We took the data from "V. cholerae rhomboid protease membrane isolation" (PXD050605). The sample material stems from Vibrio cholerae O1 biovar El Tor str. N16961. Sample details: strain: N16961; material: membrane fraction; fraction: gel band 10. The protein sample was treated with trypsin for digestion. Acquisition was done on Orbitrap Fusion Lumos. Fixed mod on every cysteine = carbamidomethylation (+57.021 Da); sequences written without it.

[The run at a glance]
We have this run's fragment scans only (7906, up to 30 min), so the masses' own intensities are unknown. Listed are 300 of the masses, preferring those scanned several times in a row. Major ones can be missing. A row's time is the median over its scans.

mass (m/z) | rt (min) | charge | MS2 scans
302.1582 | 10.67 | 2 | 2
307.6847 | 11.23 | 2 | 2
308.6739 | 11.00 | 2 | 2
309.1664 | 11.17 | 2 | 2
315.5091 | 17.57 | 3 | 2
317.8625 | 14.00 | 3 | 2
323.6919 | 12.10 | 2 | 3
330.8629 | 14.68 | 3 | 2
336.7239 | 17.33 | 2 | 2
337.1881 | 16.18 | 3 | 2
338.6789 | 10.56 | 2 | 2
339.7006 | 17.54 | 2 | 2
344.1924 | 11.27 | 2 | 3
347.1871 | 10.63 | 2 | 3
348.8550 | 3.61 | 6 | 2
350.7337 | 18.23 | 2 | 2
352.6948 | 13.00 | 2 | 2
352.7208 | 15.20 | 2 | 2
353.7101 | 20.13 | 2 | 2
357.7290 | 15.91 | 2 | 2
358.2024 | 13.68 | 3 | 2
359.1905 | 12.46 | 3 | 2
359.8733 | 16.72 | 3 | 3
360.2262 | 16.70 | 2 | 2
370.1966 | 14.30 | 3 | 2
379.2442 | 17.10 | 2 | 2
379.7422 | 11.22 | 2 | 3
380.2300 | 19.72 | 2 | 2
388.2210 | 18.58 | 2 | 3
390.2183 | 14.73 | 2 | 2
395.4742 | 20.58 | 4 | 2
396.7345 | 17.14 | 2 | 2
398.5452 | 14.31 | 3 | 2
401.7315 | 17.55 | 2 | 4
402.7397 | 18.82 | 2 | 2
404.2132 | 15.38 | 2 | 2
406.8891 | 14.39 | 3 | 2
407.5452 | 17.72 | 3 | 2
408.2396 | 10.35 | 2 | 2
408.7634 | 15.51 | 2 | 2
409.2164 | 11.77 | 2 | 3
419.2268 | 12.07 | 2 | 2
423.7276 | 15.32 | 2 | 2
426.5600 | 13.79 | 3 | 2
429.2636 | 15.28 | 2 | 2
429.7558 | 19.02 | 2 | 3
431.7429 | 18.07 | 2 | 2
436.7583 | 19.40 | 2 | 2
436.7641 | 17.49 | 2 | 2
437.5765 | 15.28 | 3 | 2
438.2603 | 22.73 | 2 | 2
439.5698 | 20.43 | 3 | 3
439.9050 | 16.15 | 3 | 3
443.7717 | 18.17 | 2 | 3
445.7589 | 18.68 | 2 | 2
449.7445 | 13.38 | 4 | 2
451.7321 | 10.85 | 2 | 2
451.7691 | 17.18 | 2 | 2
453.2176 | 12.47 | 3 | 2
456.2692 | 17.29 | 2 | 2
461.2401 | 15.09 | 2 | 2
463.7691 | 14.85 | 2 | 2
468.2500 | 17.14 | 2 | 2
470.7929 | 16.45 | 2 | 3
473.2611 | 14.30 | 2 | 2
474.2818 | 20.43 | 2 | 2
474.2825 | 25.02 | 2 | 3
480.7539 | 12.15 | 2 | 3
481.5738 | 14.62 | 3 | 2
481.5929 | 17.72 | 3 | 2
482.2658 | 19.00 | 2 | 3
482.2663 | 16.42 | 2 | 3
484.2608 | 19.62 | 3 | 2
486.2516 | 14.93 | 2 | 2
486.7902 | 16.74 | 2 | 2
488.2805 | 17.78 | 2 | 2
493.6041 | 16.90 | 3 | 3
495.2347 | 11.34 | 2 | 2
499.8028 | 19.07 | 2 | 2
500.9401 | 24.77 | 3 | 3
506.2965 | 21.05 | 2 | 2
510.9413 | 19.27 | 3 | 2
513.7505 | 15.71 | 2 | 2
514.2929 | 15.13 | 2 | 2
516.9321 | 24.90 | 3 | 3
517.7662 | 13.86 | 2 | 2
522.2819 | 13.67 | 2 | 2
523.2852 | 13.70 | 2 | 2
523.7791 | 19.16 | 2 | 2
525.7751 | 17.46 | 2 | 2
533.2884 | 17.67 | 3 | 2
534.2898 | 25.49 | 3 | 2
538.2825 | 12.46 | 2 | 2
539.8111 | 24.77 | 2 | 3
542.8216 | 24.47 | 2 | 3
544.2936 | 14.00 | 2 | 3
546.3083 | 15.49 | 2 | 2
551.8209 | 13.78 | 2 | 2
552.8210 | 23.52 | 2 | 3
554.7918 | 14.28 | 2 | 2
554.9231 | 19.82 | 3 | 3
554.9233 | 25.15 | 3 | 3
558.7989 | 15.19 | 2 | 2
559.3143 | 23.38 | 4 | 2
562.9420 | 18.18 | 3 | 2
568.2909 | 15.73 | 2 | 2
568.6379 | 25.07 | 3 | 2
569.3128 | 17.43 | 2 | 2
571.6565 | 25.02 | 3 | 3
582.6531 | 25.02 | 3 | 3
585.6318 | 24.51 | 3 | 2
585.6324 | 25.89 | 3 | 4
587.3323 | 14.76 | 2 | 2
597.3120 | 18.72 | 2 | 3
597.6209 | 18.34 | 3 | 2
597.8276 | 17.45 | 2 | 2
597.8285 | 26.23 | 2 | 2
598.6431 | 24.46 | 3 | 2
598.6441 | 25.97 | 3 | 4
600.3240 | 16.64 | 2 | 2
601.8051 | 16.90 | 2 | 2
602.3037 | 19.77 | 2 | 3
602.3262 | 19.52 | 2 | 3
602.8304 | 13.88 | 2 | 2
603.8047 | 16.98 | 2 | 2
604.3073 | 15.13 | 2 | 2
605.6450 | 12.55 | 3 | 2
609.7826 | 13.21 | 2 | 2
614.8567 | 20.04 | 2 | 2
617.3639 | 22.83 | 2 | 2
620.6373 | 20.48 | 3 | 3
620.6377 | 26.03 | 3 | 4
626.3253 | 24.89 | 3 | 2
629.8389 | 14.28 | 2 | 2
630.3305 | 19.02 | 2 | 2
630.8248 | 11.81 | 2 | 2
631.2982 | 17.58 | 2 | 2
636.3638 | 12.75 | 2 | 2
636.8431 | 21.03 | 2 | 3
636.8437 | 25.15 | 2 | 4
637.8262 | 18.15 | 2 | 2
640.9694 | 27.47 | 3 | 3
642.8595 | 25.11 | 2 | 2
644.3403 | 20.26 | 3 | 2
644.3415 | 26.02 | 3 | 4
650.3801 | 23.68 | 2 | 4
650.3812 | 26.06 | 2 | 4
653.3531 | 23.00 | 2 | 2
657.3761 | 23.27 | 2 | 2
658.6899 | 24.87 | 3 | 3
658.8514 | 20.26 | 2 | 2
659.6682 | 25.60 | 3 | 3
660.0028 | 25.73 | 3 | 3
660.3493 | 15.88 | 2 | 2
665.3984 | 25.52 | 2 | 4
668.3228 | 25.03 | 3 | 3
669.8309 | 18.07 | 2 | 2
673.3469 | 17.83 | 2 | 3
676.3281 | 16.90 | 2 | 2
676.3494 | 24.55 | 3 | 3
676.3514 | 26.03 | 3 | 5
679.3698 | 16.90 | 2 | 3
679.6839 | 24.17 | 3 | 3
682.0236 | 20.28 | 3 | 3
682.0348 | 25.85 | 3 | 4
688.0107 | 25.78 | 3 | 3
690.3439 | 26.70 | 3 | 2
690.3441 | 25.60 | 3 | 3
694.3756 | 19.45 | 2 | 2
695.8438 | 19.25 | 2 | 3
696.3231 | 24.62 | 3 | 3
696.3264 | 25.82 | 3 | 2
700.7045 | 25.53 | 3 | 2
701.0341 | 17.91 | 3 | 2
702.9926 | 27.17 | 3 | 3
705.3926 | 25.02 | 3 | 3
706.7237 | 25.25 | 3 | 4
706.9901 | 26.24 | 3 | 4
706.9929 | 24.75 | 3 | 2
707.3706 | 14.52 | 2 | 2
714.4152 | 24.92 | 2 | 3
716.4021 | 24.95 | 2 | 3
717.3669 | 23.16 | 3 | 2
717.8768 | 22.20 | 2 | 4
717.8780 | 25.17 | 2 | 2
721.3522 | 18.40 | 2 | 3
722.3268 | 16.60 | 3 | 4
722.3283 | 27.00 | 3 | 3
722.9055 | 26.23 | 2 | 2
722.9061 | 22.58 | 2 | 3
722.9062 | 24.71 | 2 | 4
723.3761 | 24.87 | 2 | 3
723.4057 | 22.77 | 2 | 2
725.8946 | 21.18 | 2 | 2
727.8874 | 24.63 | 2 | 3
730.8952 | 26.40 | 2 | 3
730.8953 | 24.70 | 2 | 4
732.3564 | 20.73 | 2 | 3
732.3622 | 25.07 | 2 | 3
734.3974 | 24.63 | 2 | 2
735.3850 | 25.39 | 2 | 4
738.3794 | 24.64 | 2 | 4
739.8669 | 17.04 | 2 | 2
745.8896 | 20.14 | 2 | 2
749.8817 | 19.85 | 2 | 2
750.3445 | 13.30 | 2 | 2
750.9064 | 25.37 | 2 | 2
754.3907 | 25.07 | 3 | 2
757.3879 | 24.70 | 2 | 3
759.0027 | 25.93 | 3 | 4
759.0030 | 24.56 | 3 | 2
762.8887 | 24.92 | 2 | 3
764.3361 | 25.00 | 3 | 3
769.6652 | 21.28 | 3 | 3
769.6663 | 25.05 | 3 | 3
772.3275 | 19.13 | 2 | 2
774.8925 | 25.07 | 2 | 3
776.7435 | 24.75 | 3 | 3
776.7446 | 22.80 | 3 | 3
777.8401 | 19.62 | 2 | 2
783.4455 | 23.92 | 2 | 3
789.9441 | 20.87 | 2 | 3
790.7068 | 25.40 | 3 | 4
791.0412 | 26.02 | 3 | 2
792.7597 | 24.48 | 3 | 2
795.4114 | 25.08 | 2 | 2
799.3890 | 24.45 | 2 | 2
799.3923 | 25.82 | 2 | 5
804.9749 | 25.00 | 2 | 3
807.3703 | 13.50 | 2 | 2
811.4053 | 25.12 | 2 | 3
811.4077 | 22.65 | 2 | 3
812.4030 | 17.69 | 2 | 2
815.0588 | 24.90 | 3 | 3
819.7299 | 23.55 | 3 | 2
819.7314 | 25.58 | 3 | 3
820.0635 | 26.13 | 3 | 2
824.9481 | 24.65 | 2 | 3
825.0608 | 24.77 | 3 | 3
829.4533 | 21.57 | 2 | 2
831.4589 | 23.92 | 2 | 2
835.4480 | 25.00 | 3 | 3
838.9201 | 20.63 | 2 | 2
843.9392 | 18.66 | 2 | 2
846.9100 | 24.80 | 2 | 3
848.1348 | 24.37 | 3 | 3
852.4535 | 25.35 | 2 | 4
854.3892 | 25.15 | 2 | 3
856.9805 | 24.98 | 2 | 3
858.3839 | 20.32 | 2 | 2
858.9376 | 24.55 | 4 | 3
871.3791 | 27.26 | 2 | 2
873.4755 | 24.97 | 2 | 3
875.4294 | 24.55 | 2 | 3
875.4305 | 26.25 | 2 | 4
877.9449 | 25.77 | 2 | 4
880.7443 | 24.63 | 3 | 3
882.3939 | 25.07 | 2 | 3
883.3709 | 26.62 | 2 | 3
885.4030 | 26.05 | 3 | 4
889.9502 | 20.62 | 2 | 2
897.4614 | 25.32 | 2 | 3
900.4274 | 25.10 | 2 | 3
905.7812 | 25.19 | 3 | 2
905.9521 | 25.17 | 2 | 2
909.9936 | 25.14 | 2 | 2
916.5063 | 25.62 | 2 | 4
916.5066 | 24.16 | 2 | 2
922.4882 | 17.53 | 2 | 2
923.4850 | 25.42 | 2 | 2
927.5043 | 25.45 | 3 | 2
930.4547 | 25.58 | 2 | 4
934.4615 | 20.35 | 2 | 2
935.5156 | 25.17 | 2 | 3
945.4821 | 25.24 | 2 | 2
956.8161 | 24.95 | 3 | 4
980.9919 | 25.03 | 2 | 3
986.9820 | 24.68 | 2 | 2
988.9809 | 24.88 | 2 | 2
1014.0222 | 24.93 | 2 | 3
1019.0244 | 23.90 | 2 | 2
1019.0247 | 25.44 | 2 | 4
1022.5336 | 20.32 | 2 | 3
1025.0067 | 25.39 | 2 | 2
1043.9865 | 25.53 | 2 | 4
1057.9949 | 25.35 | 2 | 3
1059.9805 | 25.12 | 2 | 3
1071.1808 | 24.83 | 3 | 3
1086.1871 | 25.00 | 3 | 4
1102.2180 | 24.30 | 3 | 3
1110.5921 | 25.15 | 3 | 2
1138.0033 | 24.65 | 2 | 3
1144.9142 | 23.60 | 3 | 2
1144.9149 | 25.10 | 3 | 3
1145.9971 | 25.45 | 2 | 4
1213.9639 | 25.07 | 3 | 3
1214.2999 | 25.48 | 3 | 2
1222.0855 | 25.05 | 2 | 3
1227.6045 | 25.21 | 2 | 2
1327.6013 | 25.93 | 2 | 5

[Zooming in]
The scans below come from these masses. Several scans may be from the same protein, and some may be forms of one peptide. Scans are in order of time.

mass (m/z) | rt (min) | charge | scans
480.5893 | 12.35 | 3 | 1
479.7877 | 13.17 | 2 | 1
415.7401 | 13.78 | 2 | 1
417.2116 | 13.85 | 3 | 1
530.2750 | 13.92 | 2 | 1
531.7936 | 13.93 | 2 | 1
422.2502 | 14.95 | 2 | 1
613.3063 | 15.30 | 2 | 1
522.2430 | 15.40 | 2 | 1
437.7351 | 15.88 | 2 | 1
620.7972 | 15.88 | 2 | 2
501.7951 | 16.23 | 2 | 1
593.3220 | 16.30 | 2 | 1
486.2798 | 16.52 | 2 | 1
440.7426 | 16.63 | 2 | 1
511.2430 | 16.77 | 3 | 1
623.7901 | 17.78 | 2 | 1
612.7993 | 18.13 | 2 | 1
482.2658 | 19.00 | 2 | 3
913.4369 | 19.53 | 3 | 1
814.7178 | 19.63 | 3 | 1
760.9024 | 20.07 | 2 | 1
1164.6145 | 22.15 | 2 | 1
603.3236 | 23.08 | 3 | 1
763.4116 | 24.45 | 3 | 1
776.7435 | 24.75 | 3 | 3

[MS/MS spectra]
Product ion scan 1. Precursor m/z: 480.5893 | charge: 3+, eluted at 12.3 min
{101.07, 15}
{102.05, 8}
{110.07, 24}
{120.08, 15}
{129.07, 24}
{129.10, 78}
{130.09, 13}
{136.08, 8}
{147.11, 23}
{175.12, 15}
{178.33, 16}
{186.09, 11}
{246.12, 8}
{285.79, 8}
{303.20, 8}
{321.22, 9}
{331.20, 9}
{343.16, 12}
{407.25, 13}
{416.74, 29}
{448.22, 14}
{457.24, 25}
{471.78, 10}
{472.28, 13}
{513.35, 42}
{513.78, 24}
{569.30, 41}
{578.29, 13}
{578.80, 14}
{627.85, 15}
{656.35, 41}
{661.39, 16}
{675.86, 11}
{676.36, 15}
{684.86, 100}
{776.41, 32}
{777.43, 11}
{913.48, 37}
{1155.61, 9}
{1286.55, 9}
First choice: AGGVELHDTKEGVK
Reliability: near certain, 99%
Also possible: -
From: Succinate--CoA ligase [ADP-forming] subunit beta (sucC, Q9KQB5)
Interpreted peaks:
101.07 a2
102.05 imm(E)
110.07 imm(H)
129.07 b2
129.10 y1-18
130.09 y1-17
147.11 y1
186.09 b3
303.20 y3
331.20 y6^2
343.16 internal-GGVE
457.24 y8^2
513.78 y9^2
569.30 y10-18^2
627.85 y11^2
656.35 y12^2
661.39 y6
675.86 y13-18^2
676.36 y13-17^2
684.86 y13^2
776.41 y7
913.48 y8
1155.61 y10

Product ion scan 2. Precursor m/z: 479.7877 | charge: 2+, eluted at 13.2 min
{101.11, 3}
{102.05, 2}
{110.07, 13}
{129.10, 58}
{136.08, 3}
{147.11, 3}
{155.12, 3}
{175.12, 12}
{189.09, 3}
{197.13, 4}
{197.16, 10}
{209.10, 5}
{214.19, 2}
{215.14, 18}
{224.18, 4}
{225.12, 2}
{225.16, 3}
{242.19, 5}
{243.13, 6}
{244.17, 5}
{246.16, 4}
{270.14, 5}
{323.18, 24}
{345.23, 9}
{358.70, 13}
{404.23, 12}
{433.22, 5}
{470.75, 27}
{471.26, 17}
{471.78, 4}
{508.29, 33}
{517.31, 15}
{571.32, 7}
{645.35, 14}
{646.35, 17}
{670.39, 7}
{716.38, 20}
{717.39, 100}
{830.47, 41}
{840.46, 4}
First choice: KIAELGATR
Reliability: near certain, 99%
Also possible: -
From: Large ribosomal subunit protein uL18 (rplR, Q9KP00)
Interpreted peaks:
101.11 a1
102.05 imm(E)
175.12 y1
214.19 a2
224.18 b2-18
225.16 b2-17
242.19 b2
404.23 y4
517.31 y5
646.35 y6
717.39 y7
830.47 y8
Likely interfering peptide: ELAHYVAR (2+, m/z 479.76): b2 243.13, y2 246.16, y3 345.23, y4 508.29, y5 645.35, y6 716.38

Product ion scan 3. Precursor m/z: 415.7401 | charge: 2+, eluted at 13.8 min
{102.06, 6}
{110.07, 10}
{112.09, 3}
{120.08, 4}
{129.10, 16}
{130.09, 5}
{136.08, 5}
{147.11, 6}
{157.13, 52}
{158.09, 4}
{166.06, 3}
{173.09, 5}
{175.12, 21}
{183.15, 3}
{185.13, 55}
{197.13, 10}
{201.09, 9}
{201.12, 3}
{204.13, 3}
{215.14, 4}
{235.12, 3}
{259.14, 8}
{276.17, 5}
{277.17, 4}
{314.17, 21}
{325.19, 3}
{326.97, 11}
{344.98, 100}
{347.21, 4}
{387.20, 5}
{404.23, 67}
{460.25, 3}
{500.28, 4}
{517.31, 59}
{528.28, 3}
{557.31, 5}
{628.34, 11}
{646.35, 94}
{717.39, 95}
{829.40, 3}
Against scan 2, this peptide measures about 128.10 Da lighter. Shared peaks include scan 2's y1, y4, y5, y6 and y7.
First choice: IAELGATR
Reliability: near certain, 99%
Also possible: -
From: Large ribosomal subunit protein uL18 (rplR, Q9KP00)
Interpreted peaks:
102.06 imm(E)
112.09 imm(R-17)
157.13 a2
158.09 y1-17
173.09 internal-AT
175.12 y1
185.13 b2
201.09 internal-AE
259.14 y2-17
276.17 y2
314.17 b3
347.21 y3
387.20 y4-17
404.23 y4
500.28 y5-17
517.31 y5
628.34 y6-18
646.35 y6
717.39 y7

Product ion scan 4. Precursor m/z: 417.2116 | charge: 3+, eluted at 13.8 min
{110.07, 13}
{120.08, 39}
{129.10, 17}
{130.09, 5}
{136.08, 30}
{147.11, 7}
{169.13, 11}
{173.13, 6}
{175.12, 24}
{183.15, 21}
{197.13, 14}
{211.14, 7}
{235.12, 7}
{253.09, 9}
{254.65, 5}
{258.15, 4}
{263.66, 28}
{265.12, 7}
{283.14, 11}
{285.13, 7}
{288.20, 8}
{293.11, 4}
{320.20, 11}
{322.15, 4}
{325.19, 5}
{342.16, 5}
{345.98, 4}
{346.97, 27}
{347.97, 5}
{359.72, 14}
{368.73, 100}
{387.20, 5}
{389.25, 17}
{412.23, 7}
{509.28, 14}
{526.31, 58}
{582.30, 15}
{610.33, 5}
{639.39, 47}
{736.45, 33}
First choice: FYETVTPHQK
Reliability: very likely, 90%
Also possible: -
From: serine-type D-Ala-D-Ala carboxypeptidase (VC_A0270, Q9KMQ0)
Interpreted peaks:
110.07 imm(H)
120.08 imm(F)
129.10 y1-18
130.09 y1-17
136.08 imm(Y)
147.11 y1
283.14 a2
412.23 y3
509.28 y4
610.33 y5

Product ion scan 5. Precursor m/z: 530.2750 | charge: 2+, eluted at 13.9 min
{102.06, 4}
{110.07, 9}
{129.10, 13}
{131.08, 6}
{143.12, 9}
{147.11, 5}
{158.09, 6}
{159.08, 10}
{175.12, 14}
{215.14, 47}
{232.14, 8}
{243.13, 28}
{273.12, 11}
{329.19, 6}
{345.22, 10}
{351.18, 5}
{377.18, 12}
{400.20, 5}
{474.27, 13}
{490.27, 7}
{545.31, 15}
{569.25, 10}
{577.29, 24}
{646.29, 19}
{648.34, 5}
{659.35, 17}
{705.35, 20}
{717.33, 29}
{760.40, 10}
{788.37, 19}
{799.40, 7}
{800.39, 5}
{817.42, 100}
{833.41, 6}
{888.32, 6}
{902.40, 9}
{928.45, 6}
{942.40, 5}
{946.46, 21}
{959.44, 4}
First choice: LEGTNAELGR
Reliability: near certain, 99%
Also possible: -
From: Succinate--CoA ligase [ADP-forming] subunit beta (sucC, Q9KQB5)
Interpreted peaks:
102.06 imm(E)
131.08 internal-GT-28
158.09 y1-17
159.08 internal-GT
175.12 y1
215.14 a2
232.14 y2
243.13 b2
273.12 internal-GTN
345.22 y3
400.20 y8-18^2
474.27 y4
545.31 y5
659.35 y6
760.40 y7
799.40 y8-18
800.39 y8-17
817.42 y8
928.45 y9-18
946.46 y9

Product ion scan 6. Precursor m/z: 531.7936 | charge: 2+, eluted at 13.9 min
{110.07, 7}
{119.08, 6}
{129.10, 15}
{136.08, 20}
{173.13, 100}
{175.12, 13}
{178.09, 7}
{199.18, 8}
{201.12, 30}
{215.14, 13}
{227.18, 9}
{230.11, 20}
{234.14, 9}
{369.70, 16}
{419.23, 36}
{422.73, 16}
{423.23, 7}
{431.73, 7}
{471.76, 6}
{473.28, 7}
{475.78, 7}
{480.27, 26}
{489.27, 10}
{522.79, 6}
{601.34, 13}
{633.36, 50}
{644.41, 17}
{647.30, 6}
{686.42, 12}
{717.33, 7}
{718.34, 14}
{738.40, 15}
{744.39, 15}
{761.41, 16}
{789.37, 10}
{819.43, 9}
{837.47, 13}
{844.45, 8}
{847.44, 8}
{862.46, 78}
First choice: SITQTIGQSK
Reliability: near certain, 99%
Also possible: -
From: histidine kinase (VC_1084, Q9KT21)
Interpreted peaks:
129.10 y1-18
173.13 a2
201.12 b2
215.14 internal-IT
230.11 internal-TQ
234.14 y2
419.23 y4
422.73 y8-18^2
423.23 y8-17^2
431.73 y8^2
522.79 prec-18^2
633.36 y6
744.39 y7-17
761.41 y7
844.45 y8-18
862.46 y8
Likely interfering peptide: ILVHQGLQR (2+, m/z 532.32): y1 175.12, b2 227.18, y4 473.28, y5 601.34, y6 738.40, y7 837.47

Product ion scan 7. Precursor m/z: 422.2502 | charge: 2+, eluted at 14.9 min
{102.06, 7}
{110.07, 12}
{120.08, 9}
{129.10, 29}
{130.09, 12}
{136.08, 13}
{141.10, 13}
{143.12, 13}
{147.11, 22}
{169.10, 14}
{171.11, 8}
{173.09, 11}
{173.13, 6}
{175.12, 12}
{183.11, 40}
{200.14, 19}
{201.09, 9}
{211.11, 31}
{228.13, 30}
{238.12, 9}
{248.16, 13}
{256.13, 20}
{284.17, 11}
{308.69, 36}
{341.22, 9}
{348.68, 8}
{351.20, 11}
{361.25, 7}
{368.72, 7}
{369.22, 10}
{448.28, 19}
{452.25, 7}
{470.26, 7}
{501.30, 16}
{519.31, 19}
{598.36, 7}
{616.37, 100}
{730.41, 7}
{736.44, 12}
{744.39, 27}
First choice: LNPASLTK
Reliability: near certain, 99%
Also possible: -
From: serine-type D-Ala-D-Ala carboxypeptidase (VC_A0270, Q9KMQ0)
Interpreted peaks:
129.10 y1-18
130.09 y1-17
141.10 internal-PA-28
147.11 y1
169.10 internal-PA
200.14 a2
211.11 b2-17
228.13 b2
238.12 internal-PAS-18
248.16 y2
256.13 internal-PAS
308.69 y6^2
361.25 y3
369.22 internal-PASL
448.28 y4
470.26 internal-PASLT
501.30 y5-18
519.31 y5
598.36 y6-18
616.37 y6
730.41 y7

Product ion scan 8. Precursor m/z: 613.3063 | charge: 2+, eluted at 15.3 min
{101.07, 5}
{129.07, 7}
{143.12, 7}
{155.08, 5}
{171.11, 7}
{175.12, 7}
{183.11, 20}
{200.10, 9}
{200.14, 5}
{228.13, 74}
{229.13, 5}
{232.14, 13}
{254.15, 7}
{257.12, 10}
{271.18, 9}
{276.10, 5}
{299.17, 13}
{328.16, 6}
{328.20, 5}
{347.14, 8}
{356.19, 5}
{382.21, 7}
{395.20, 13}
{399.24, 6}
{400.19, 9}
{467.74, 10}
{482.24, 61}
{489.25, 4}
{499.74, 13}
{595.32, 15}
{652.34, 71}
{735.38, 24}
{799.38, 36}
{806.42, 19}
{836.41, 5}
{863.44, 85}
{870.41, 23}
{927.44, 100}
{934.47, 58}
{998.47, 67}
First choice: GAVAGAM[Oxidation]GISYGR
Reliability: near certain, 99%
Also possible: -
From: MSHA pilin protein MshA (VC_0409, H9L4Q5)
Interpreted peaks:
101.07 a2
129.07 b2
143.12 internal-AV-28
171.11 internal-AV
175.12 y1
200.10 internal-AGA
200.14 a3
228.13 b3
232.14 y2
271.18 a4
276.10 internal-GAM[Oxidation]
299.17 b4
328.20 a5
347.14 internal-AGAM[Oxidation]
356.19 b5
395.20 y3
400.19 y7^2
467.74 y10-64^2
482.24 y4
499.74 y10^2
595.32 y5
652.34 y6
735.38 y7-64
799.38 y7
806.42 y8-64
863.44 y9-64
870.41 y8
927.44 y9
934.47 y10-64
998.47 y10

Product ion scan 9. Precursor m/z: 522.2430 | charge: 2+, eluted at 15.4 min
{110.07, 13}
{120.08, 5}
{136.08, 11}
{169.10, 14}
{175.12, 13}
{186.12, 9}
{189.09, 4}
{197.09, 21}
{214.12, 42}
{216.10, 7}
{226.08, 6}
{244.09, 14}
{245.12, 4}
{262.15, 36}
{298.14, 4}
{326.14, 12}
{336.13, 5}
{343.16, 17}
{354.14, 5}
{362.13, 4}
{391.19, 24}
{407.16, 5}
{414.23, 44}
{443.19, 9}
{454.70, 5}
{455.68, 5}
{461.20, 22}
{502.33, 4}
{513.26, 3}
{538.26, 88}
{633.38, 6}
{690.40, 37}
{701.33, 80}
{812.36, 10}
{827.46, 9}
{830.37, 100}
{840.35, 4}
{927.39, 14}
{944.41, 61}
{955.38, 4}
First choice: VNEYFESR
Reliability: near certain, 99%
Also possible: -
From: histidine kinase (VC_1084, Q9KT21)
Interpreted peaks:
120.08 imm(F)
136.08 imm(Y)
175.12 y1
186.12 a2
197.09 b2-17
214.12 b2
216.10 internal-NE-28
226.08 internal-NE-18
244.09 internal-NE
245.12 y2-17
262.15 y2
326.14 b3-17
343.16 b3
391.19 y3
407.16 internal-NEY
538.26 y4
701.33 y5
812.36 y6-18
830.37 y6
927.39 y7-17
944.41 y7

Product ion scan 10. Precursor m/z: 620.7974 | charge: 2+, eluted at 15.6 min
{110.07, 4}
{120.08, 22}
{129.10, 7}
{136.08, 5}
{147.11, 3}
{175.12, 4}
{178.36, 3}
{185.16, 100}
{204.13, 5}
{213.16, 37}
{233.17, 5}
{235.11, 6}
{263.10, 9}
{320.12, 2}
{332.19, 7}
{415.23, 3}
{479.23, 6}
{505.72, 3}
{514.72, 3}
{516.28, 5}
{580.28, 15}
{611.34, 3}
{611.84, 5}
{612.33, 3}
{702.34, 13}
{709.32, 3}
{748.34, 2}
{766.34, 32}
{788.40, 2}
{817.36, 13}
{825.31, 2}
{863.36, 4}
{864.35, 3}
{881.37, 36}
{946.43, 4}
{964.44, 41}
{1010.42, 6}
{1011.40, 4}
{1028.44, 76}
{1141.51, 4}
First choice: VIFDGETM[Oxidation]QGK
Reliability: near certain, 99%
Also possible: -
From: histidine kinase (VC_1084, Q9KT21)
Interpreted peaks:
120.08 imm(F)
129.10 y1-18
147.11 y1
185.16 a2
204.13 y2
213.16 b2
235.11 internal-FD-28
263.10 internal-FD
320.12 internal-FDG
332.19 y3
415.23 y4-64
479.23 y4
505.72 y9-18^2
514.72 y9^2
516.28 y5-64
580.28 y5
702.34 y7-64
709.32 y6
748.34 y7-18
766.34 y7
817.36 y8-64
863.36 y8-18
864.35 y8-17
881.37 y8
964.44 y9-64
1010.42 y9-18
1011.40 y9-17
1028.44 y9

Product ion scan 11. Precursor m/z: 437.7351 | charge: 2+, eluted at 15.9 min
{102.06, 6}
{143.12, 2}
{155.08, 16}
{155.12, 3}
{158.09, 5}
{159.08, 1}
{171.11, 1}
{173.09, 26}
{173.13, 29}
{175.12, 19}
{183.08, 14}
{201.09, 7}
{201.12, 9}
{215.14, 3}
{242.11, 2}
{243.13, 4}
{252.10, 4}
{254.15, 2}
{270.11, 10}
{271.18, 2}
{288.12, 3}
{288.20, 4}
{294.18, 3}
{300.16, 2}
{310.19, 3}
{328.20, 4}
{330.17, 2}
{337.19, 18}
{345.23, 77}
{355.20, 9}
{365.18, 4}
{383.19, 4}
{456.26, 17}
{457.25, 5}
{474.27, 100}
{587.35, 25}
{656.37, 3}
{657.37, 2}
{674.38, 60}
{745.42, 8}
First choice: EASLEGLR
Reliability: near certain, 99%
Also possible: -
From: MSHA pilin protein MshA (VC_0409, H9L4Q5)
Interpreted peaks:
102.06 a1
143.12 internal-GL-28
158.09 y1-17
159.08 internal-AS
171.11 internal-GL
173.09 a2
173.13 internal-SL-28
175.12 y1
183.08 b2-18
201.09 b2
201.12 internal-SL
215.14 internal-LE-28
243.13 internal-LE
270.11 b3-18
271.18 y2-17
288.12 b3
288.20 y2
294.18 y5^2
300.16 internal-LEG
328.20 y3-17
330.17 internal-SLE
345.23 y3
383.19 b4-18
456.26 y4-18
474.27 y4
587.35 y5
656.37 y6-18
674.38 y6
745.42 y7

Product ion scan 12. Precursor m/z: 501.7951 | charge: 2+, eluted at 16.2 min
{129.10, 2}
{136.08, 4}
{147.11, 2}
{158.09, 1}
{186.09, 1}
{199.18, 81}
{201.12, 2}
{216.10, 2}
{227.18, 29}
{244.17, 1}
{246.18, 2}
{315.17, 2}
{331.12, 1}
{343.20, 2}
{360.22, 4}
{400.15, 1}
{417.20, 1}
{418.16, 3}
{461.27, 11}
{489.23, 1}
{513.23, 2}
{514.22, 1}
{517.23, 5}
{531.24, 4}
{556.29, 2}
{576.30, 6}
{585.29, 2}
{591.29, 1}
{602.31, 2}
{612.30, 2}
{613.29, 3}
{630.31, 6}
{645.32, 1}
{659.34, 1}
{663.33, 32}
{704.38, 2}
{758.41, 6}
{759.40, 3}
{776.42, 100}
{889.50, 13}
First choice: IILSDTNVK
Reliability: near certain, 99%
Also possible: -
From: Succinate--CoA ligase [ADP-forming] subunit beta (sucC, Q9KQB5)
Interpreted peaks:
129.10 y1-18
147.11 y1
199.18 a2
201.12 internal-LS
216.10 internal-TN
227.18 b2
246.18 y2
315.17 internal-TNV
331.12 internal-DTN
343.20 y3-17
360.22 y3
417.20 internal-LSDT
418.16 internal-SDTN
461.27 y4
576.30 y5
645.32 y6-18
663.33 y6
758.41 y7-18
776.42 y7
889.50 y8

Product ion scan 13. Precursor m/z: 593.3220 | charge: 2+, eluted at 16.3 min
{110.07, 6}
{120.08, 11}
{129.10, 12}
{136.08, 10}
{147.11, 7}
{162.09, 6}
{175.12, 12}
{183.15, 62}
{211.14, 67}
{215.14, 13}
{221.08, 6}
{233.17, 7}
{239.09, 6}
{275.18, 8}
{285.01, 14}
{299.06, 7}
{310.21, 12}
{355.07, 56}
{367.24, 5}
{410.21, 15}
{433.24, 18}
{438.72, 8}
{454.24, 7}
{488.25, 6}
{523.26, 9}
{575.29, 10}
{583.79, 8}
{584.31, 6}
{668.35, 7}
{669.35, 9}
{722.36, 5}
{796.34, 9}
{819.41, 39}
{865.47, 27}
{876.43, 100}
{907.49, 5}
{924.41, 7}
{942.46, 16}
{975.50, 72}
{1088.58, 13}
First choice: PLVGPQAYQGR
Reliability: near certain, 99%
Also possible: -
From: Succinate--CoA ligase [ADP-forming] subunit beta (sucC, Q9KQB5)
Interpreted peaks:
136.08 imm(Y)
175.12 y1
183.15 a2
211.14 b2
310.21 b3
367.24 b4
410.21 y7^2
438.72 y8^2
488.25 y9^2
523.26 y4
722.36 y6
819.41 y7
876.43 y8
975.50 y9
1088.58 y10

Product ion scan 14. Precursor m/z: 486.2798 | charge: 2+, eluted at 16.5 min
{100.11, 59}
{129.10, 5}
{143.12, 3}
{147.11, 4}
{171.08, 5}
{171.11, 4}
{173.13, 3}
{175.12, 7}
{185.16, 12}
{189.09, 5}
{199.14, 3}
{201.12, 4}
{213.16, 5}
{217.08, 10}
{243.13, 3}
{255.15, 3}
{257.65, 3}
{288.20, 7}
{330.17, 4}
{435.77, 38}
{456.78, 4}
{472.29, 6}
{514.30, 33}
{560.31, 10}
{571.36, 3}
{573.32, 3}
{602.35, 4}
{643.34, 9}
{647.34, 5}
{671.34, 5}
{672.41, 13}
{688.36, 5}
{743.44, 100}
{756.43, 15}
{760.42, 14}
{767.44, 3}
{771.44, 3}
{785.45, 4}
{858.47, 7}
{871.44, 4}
First choice: LGLQGDQIK
Reliability: very likely, 90%
Also possible: -
From: Succinate--CoA ligase [ADP-forming] subunit beta (sucC, Q9KQB5)
Interpreted peaks:
129.10 y1-18
143.12 a2
147.11 y1
171.11 b2
560.31 y5
671.34 y6-17
688.36 y6
858.47 y8
Likely interfering peptide: TDLEPEIR (2+, m/z 486.75): y1 175.12, b2 217.08, y2 288.20, b3 330.17, y4 514.30, y5 643.34, y6 756.43

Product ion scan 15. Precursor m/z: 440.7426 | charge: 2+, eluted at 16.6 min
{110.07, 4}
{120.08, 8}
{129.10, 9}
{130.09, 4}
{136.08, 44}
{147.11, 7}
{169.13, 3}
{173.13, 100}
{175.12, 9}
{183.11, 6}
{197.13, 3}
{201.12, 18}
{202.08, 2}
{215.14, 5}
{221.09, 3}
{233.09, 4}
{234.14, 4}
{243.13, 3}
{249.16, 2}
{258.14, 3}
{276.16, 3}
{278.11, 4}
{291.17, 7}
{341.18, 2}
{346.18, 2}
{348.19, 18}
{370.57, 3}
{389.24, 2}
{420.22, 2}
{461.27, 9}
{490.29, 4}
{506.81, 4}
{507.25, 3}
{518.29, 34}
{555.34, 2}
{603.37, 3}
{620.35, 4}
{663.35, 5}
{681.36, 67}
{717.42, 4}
First choice: YNITLEK
Reliability: near certain, 99%
Also possible: -
From: histidine kinase (VC_1084, Q9KT21)
Interpreted peaks:
129.10 y1-18
130.09 y1-17
136.08 imm(Y)
147.11 y1
258.14 y2-18
276.16 y2
278.11 b2
389.24 y3
490.29 y4
603.37 y5
717.42 y6
Likely interfering peptide: SLYGLGGSK (2+, m/z 441.24): b2 201.12, y2 234.14, y3 291.17, y4 348.19, y5 461.27, y6 518.29, y7 681.36

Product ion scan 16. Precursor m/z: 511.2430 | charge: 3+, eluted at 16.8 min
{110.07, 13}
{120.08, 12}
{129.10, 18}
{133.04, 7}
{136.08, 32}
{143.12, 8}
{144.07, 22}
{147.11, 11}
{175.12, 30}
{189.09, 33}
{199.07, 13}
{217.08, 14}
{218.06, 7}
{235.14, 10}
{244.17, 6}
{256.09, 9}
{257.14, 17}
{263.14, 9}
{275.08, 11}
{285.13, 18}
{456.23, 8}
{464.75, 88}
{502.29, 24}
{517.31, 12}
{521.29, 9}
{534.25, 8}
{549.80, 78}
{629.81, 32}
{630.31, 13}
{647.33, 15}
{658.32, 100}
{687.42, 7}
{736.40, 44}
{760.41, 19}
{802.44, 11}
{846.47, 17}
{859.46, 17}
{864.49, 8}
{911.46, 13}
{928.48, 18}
First choice: DTGCGIPEEIRER
Reliability: toss-up, 50%
Also possible: DTGCGIPEELRER - toss-up, 50%
From: histidine kinase (VC_1084, Q9KT21)
Interpreted peaks (first sequence):
133.04 imm(C(cam))
175.12 y1
189.09 a2
199.07 b2-18
217.08 b2
218.06 internal-GC
256.09 b3-18
275.08 internal-GCG
456.23 y7-17^2
464.75 y7^2
521.29 y8^2
549.80 y9^2
629.81 y10^2
658.32 y11^2
911.46 y7-17
928.48 y7

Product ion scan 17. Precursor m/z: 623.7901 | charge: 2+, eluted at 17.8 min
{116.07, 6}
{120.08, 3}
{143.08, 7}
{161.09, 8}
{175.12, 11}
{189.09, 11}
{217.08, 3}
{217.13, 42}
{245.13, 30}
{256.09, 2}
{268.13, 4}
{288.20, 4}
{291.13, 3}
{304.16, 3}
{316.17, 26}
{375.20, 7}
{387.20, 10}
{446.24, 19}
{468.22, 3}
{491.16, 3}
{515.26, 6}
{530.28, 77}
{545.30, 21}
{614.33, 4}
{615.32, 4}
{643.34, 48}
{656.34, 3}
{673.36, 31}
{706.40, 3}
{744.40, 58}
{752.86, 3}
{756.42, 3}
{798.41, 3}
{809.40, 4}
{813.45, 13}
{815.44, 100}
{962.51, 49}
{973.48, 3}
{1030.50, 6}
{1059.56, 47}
First choice: DTGCGIPEEIR
Reliability: toss-up, 50%
Also possible: DTGCGIPEELR - toss-up, 50%
From: histidine kinase (VC_1084, Q9KT21)
Interpreted peaks (first sequence):
175.12 y1
189.09 a2
217.08 b2
256.09 b3-18
288.20 y2
491.16 b5
643.34 y5
756.42 y6
813.45 y7
973.48 y8
1030.50 y9
Likely interfering peptide: STPFAAQVAAER (2+, m/z 624.32): y2 304.16, y3 375.20, y4 446.24, y5 545.30, y6 673.36, y7 744.40, y8 815.44, y9 962.51, y10 1059.56

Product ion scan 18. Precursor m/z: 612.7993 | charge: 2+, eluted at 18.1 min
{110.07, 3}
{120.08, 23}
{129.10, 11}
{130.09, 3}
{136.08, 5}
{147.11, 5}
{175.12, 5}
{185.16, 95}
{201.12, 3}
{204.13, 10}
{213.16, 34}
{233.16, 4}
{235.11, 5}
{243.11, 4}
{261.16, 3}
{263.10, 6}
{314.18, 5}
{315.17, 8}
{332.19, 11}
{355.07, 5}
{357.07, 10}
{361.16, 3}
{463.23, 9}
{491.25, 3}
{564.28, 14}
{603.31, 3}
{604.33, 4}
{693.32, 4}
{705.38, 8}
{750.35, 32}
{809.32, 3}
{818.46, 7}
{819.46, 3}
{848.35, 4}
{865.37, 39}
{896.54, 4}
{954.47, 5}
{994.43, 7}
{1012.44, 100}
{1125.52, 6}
Relative to scan 10, the neutral mass is about 16.00 Da lighter. Shared peaks include scan 10's b2, y1, y2 and y3. Moved by the same mass: that scan's y4 to 463.23, y5 to 564.28, y6 to 693.32, y7 to 750.35, y8 to 865.37.
First choice: VIFDGETMQGK
Reliability: near certain, 99%
Also possible: -
From: histidine kinase (VC_1084, Q9KT21)
Interpreted peaks:
120.08 imm(F)
129.10 y1-18
130.09 y1-17
147.11 y1
185.16 a2
204.13 y2
213.16 b2
233.16 internal-IF-28
235.11 internal-FD-28
261.16 internal-IF
263.10 internal-FD
314.18 y3-18
315.17 y3-17
332.19 y3
361.16 internal-TMQ
463.23 y4
564.28 y5
693.32 y6
750.35 y7
848.35 y8-17
865.37 y8
994.43 y9-18
1012.44 y9
1125.52 y10

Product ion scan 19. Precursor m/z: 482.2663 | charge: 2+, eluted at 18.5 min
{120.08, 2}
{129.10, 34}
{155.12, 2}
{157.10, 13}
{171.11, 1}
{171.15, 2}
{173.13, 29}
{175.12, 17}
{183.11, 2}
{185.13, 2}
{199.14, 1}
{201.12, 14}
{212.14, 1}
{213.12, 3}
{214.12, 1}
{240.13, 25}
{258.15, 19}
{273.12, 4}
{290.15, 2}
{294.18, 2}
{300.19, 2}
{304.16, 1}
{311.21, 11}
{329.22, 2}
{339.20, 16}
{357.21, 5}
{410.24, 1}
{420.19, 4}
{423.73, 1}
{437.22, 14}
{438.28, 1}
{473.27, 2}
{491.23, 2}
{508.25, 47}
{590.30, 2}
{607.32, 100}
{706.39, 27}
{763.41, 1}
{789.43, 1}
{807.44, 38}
First choice: GVTVVAFDR
Reliability: near certain, 99%
Also possible: -
From: Large ribosomal subunit protein uL18 (rplR, Q9KP00)
Interpreted peaks:
120.08 imm(F)
129.10 a2
157.10 b2
171.11 internal-VA
171.15 internal-VV-28
173.13 internal-VT-28
175.12 y1
183.11 internal-VT-18
199.14 internal-VV
201.12 internal-VT
240.13 b3-18
258.15 b3
273.12 y2-17
290.15 y2
300.19 internal-VTV
304.16 y5^2
329.22 a4
339.20 b4-18
357.21 b4
420.19 y3-17
437.22 y3
438.28 b5-18
491.23 y4-17
508.25 y4
590.30 y5-17
607.32 y5
706.39 y6
807.44 y7

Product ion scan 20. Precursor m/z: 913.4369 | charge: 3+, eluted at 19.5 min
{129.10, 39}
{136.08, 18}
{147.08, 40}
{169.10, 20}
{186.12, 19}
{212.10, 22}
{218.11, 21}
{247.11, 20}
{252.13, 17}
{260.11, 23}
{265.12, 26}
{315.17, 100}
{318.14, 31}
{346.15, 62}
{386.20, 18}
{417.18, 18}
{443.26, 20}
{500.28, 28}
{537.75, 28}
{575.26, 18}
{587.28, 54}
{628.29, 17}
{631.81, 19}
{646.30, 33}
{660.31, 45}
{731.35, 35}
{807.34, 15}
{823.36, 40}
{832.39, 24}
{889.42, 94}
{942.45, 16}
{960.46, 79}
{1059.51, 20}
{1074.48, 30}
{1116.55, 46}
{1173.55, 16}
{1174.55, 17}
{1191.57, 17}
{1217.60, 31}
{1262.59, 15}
First choice: YTAATSNNPATVAMQTGVAGTACGKPAQ
Reliability: near certain, 99%
Also possible: -
From: MSHA pilin protein MshA (VC_0409, H9L4Q5)
Interpreted peaks:
136.08 imm(Y)
147.08 y1
169.10 internal-PA
186.12 internal-GK
212.10 internal-NP
218.11 y2
247.11 b2-18
260.11 internal-MQ
265.12 b2
315.17 y3
318.14 b3-18
346.15 internal-CGK
386.20 internal-QTGV
443.26 y4
500.28 y5
660.31 y6
731.35 y7
823.36 b8
832.39 y8
889.42 y9
942.45 y10-18
960.46 y10
1074.48 b11-18
1116.55 y12
1173.55 b12-18
1174.55 b12-17
1191.57 b12
1217.60 y13
1262.59 b13

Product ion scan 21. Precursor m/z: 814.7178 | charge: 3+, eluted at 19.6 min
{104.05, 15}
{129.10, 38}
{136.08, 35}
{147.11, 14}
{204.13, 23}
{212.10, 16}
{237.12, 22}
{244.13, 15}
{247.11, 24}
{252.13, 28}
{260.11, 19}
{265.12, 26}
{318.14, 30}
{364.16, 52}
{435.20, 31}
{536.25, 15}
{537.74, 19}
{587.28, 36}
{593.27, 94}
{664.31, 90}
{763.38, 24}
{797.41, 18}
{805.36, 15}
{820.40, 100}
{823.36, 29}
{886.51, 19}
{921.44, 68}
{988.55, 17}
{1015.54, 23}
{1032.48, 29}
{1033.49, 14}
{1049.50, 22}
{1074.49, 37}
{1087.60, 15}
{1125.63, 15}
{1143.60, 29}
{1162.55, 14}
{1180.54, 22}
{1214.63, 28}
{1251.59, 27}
Relative to scan 20, this peptide measures about 296.16 Da lighter. Shared peaks include scan 20's b2 and b8. Shifted by that mass: scan 20's y6 to 364.16 (y3 here), y9 to 593.27 (y6 here), y10 to 664.31 (y7 here), y12 to 820.40 (y9 here), y13 to 921.44 (y10 here).
First choice: YTAATSNNPATVAMQTGVAGTACGK
Reliability: near certain, 99%
Also possible: -
From: MSHA pilin protein MshA (VC_0409, H9L4Q5)
Interpreted peaks:
104.05 imm(M)
129.10 y1-18
136.08 imm(Y)
147.11 y1
204.13 y2
212.10 internal-NP
237.12 a2
244.13 internal-TAA
247.11 b2-18
260.11 internal-MQ
265.12 b2
318.14 b3-18
364.16 y3
435.20 y4
536.25 y5
593.27 y6
664.31 y7
763.38 y8
820.40 y9
823.36 b8
921.44 y10
1032.48 y11-17
1049.50 y11
1074.49 b11-18
1180.54 y12
1251.59 y13

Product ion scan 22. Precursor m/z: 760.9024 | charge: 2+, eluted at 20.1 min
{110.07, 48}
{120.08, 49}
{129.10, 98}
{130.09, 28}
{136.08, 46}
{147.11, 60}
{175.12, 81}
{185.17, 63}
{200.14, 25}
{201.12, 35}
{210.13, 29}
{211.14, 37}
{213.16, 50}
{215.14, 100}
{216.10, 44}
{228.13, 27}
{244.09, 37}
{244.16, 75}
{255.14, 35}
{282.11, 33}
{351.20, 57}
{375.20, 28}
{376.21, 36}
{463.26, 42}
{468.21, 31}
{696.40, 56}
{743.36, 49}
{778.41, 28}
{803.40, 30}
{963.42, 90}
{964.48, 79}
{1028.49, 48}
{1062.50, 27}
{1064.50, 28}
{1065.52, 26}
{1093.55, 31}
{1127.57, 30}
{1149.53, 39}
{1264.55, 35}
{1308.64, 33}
First choice: LVSQESVEQGGIFK
Reliability: very likely, 90%
Also possible: -
From: serine-type D-Ala-D-Ala carboxypeptidase (VC_A0270, Q9KMQ0)
Interpreted peaks:
120.08 imm(F)
129.10 y1-18
130.09 y1-17
147.11 y1
185.17 a2
213.16 b2
778.41 y7
1093.55 y10
1308.64 y12

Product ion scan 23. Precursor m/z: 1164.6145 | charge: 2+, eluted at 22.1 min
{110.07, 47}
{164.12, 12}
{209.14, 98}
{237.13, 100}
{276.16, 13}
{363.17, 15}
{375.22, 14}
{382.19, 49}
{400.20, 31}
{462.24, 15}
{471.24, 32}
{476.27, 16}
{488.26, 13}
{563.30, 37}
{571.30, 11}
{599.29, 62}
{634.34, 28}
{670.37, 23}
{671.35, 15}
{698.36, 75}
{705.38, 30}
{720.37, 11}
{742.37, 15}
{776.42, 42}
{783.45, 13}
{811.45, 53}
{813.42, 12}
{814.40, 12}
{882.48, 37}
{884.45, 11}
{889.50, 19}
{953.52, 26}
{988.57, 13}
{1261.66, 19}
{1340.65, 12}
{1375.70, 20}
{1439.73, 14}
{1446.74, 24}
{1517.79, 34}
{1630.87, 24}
First choice: HVYAQVIAANGSEVIAAASTVEK
Reliability: near certain, 99%
Also possible: -
From: Large ribosomal subunit protein uL18 (rplR, Q9KP00)
Interpreted peaks:
110.07 imm(H)
209.14 a2
237.13 b2
276.16 y2
363.17 internal-YAQ
375.22 y3
382.19 b3-18
400.20 b3
462.24 internal-VYAQ
471.24 b4
476.27 y4
563.30 y5
571.30 a5
599.29 b5
634.34 y6
670.37 a6
698.36 b6
705.38 y7
720.37 b14^2
776.42 y8
783.45 a7
811.45 b7
882.48 b8
889.50 y9
953.52 b9
988.57 y10
1261.66 y13
1340.65 b13
1375.70 y14
1439.73 b14
1446.74 y15
1517.79 y16
1630.87 y17

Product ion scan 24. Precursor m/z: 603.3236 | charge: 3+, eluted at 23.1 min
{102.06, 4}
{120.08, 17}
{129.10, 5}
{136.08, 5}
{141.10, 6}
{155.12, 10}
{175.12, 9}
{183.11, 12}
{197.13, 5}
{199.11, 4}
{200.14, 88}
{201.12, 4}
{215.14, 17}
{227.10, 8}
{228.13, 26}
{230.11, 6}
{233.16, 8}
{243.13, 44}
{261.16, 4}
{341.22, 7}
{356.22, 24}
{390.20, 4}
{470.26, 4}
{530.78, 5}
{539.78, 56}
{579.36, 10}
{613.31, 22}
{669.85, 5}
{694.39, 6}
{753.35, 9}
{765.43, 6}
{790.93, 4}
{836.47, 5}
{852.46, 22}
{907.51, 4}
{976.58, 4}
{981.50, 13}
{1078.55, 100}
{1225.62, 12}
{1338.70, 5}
First choice: NILELFPESADYLKR
Reliability: near certain, 99%
Also possible: -
From: histidine kinase (VC_1084, Q9KT21)
Interpreted peaks:
102.06 imm(E)
120.08 imm(F)
136.08 imm(Y)
175.12 y1
199.11 internal-PE-28
200.14 a2
215.14 internal-LE-28
227.10 internal-PE
228.13 b2
233.16 internal-LF-28
243.13 internal-LE
261.16 internal-LF
341.22 b3
356.22 internal-ILE
390.20 internal-ELF
470.26 b4
530.78 y9-18^2
539.78 y9^2
579.36 y4
613.31 y10^2
669.85 y11^2
694.39 y5
765.43 y6
790.93 y13^2
852.46 y7
981.50 y8
1078.55 y9
1225.62 y10
1338.70 y11

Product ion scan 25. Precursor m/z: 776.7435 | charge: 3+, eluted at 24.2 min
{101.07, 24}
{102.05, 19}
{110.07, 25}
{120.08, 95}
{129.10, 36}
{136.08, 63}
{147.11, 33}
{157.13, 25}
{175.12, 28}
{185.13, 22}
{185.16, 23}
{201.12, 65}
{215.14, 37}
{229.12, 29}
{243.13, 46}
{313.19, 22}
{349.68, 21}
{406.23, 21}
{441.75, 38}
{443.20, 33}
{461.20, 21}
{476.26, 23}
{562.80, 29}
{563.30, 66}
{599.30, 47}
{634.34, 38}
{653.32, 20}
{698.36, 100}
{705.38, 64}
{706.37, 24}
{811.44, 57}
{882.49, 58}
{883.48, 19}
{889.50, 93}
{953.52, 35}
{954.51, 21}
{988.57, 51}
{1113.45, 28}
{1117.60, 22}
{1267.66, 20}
The same neutral mass as scan 23, at another charge, but 2 min later. The peaks in common include that scan's b7, b8, b9, y5, y6, y7, y9 and y10.
First choice: HVYAQVIAANGSEVIAAASTVEK
Reliability: near certain, 99%
Also possible: -
From: Large ribosomal subunit protein uL18 (rplR, Q9KP00)
Interpreted peaks:
101.07 imm(Q)
102.05 imm(E)
110.07 imm(H)
129.10 y1-18
136.08 imm(Y)
147.11 y1
157.13 internal-IA-28
185.13 internal-IA
201.12 internal-TV
229.12 internal-EV
349.68 b6^2
406.23 b7^2
441.75 b8^2
562.80 b11^2
563.30 y5
599.30 b5
634.34 y6
698.36 b6
705.38 y7
811.44 b7
882.49 b8
883.48 b18^2
889.50 y9
953.52 b9
988.57 y10
1117.60 y11

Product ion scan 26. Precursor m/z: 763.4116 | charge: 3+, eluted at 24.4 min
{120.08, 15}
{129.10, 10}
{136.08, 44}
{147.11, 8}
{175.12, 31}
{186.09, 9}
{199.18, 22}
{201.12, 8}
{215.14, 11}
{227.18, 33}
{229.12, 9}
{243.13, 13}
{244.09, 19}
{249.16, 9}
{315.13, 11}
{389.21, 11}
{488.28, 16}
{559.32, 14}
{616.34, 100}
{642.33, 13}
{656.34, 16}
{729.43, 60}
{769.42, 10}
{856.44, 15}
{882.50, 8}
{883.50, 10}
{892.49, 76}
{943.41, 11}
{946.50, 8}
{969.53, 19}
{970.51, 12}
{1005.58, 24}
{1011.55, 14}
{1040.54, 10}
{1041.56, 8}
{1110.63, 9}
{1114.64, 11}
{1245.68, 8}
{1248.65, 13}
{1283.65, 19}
First choice: ILVEEASNIANELYLGAVVDR
Reliability: near certain, 99%
Also possible: -
From: Succinate--CoA ligase [ADP-forming] subunit beta (sucC, Q9KQB5)
Interpreted peaks:
136.08 imm(Y)
175.12 y1
186.09 internal-AN
199.18 a2
201.12 internal-VE-28
215.14 internal-EL-28
227.18 b2
229.12 internal-VE
243.13 internal-EL
244.09 internal-NE
315.13 internal-ANE
389.21 y3
488.28 y4
559.32 y5
616.34 y6
729.43 y7
856.44 b8
892.49 y8
969.53 b9
1005.58 y9
1248.65 y11
1283.65 b12

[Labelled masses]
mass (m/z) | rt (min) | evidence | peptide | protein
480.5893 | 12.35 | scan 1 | AGGVELHDTKEGVK | sucC
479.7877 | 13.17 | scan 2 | KIAELGATR | rplR
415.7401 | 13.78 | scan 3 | IAELGATR | rplR
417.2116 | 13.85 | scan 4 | FYETVTPHQK | serine-type D-Ala-D-Ala carboxypeptidase (Q9KMQ0)
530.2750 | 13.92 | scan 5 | LEGTNAELGR | sucC
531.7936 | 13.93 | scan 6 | SITQTIGQSK | histidine kinase (Q9KT21)
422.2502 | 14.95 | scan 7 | LNPASLTK | serine-type D-Ala-D-Ala carboxypeptidase (Q9KMQ0)
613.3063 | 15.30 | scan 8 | GAVAGAM[Oxidation]GISYGR | MSHA pilin protein MshA (H9L4Q5)
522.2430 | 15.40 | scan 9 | VNEYFESR | histidine kinase (Q9KT21)
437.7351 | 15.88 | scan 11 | EASLEGLR | MSHA pilin protein MshA (H9L4Q5)
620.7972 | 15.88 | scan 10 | VIFDGETM[Oxidation]QGK | histidine kinase (Q9KT21)
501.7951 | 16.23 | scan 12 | IILSDTNVK | sucC
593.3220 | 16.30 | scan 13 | PLVGPQAYQGR | sucC
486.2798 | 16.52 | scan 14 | LGLQGDQIK | sucC
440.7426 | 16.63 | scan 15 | YNITLEK | histidine kinase (Q9KT21)
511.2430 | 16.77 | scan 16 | DTGCGIPEEIRER (I or L uncertain) | histidine kinase (Q9KT21)
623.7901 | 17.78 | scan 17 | DTGCGIPEEIR (I or L uncertain) | histidine kinase (Q9KT21)
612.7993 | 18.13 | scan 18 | VIFDGETMQGK | histidine kinase (Q9KT21)
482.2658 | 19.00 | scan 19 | GVTVVAFDR | rplR
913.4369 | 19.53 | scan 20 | YTAATSNNPATVAMQTGVAGTACGKPAQ | MSHA pilin protein MshA (H9L4Q5)
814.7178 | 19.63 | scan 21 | YTAATSNNPATVAMQTGVAGTACGK | MSHA pilin protein MshA (H9L4Q5)
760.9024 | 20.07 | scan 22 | LVSQESVEQGGIFK | serine-type D-Ala-D-Ala carboxypeptidase (Q9KMQ0)
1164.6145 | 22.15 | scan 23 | HVYAQVIAANGSEVIAAASTVEK | rplR
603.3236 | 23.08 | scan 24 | NILELFPESADYLKR | histidine kinase (Q9KT21)
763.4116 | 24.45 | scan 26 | ILVEEASNIANELYLGAVVDR | sucC
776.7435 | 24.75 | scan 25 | HVYAQVIAANGSEVIAAASTVEK | rplR

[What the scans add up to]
- Scans 1, 5, 12, 13, 14 and 26: 6 peptides of Succinate--CoA ligase [ADP-forming] subunit beta (sucC, Q9KQB5). These scans cover residues 57-70, 96-116, 151-161, 167-175, 304-312 and 349-358 of its 388 residues.
- Scans 2, 3, 19, 23 and 25: 4 peptides of Large ribosomal subunit protein uL18 (rplR, Q9KP00). These scans cover residues 17-25, 34-56 and 86-94 of its 117 residues.
- Scans 4, 7 and 22: 3 peptides of serine-type D-Ala-D-Ala carboxypeptidase (VC_A0270, Q9KMQ0). These scans cover residues 60-67, 279-288 and 362-375 of its 389 residues.
- Scans 6, 9, 10, 15, 16, 17, 18 and 24: 7 peptides of histidine kinase (VC_1084, Q9KT21). These scans cover residues 31-64, 213-222, 300-306 and 361-373 of its 439 residues.
- Scans 8, 11, 20 and 21: 4 peptides of MSHA pilin protein MshA (VC_0409, H9L4Q5). These scans cover residues 42-62 and 151-178 of its 178 residues.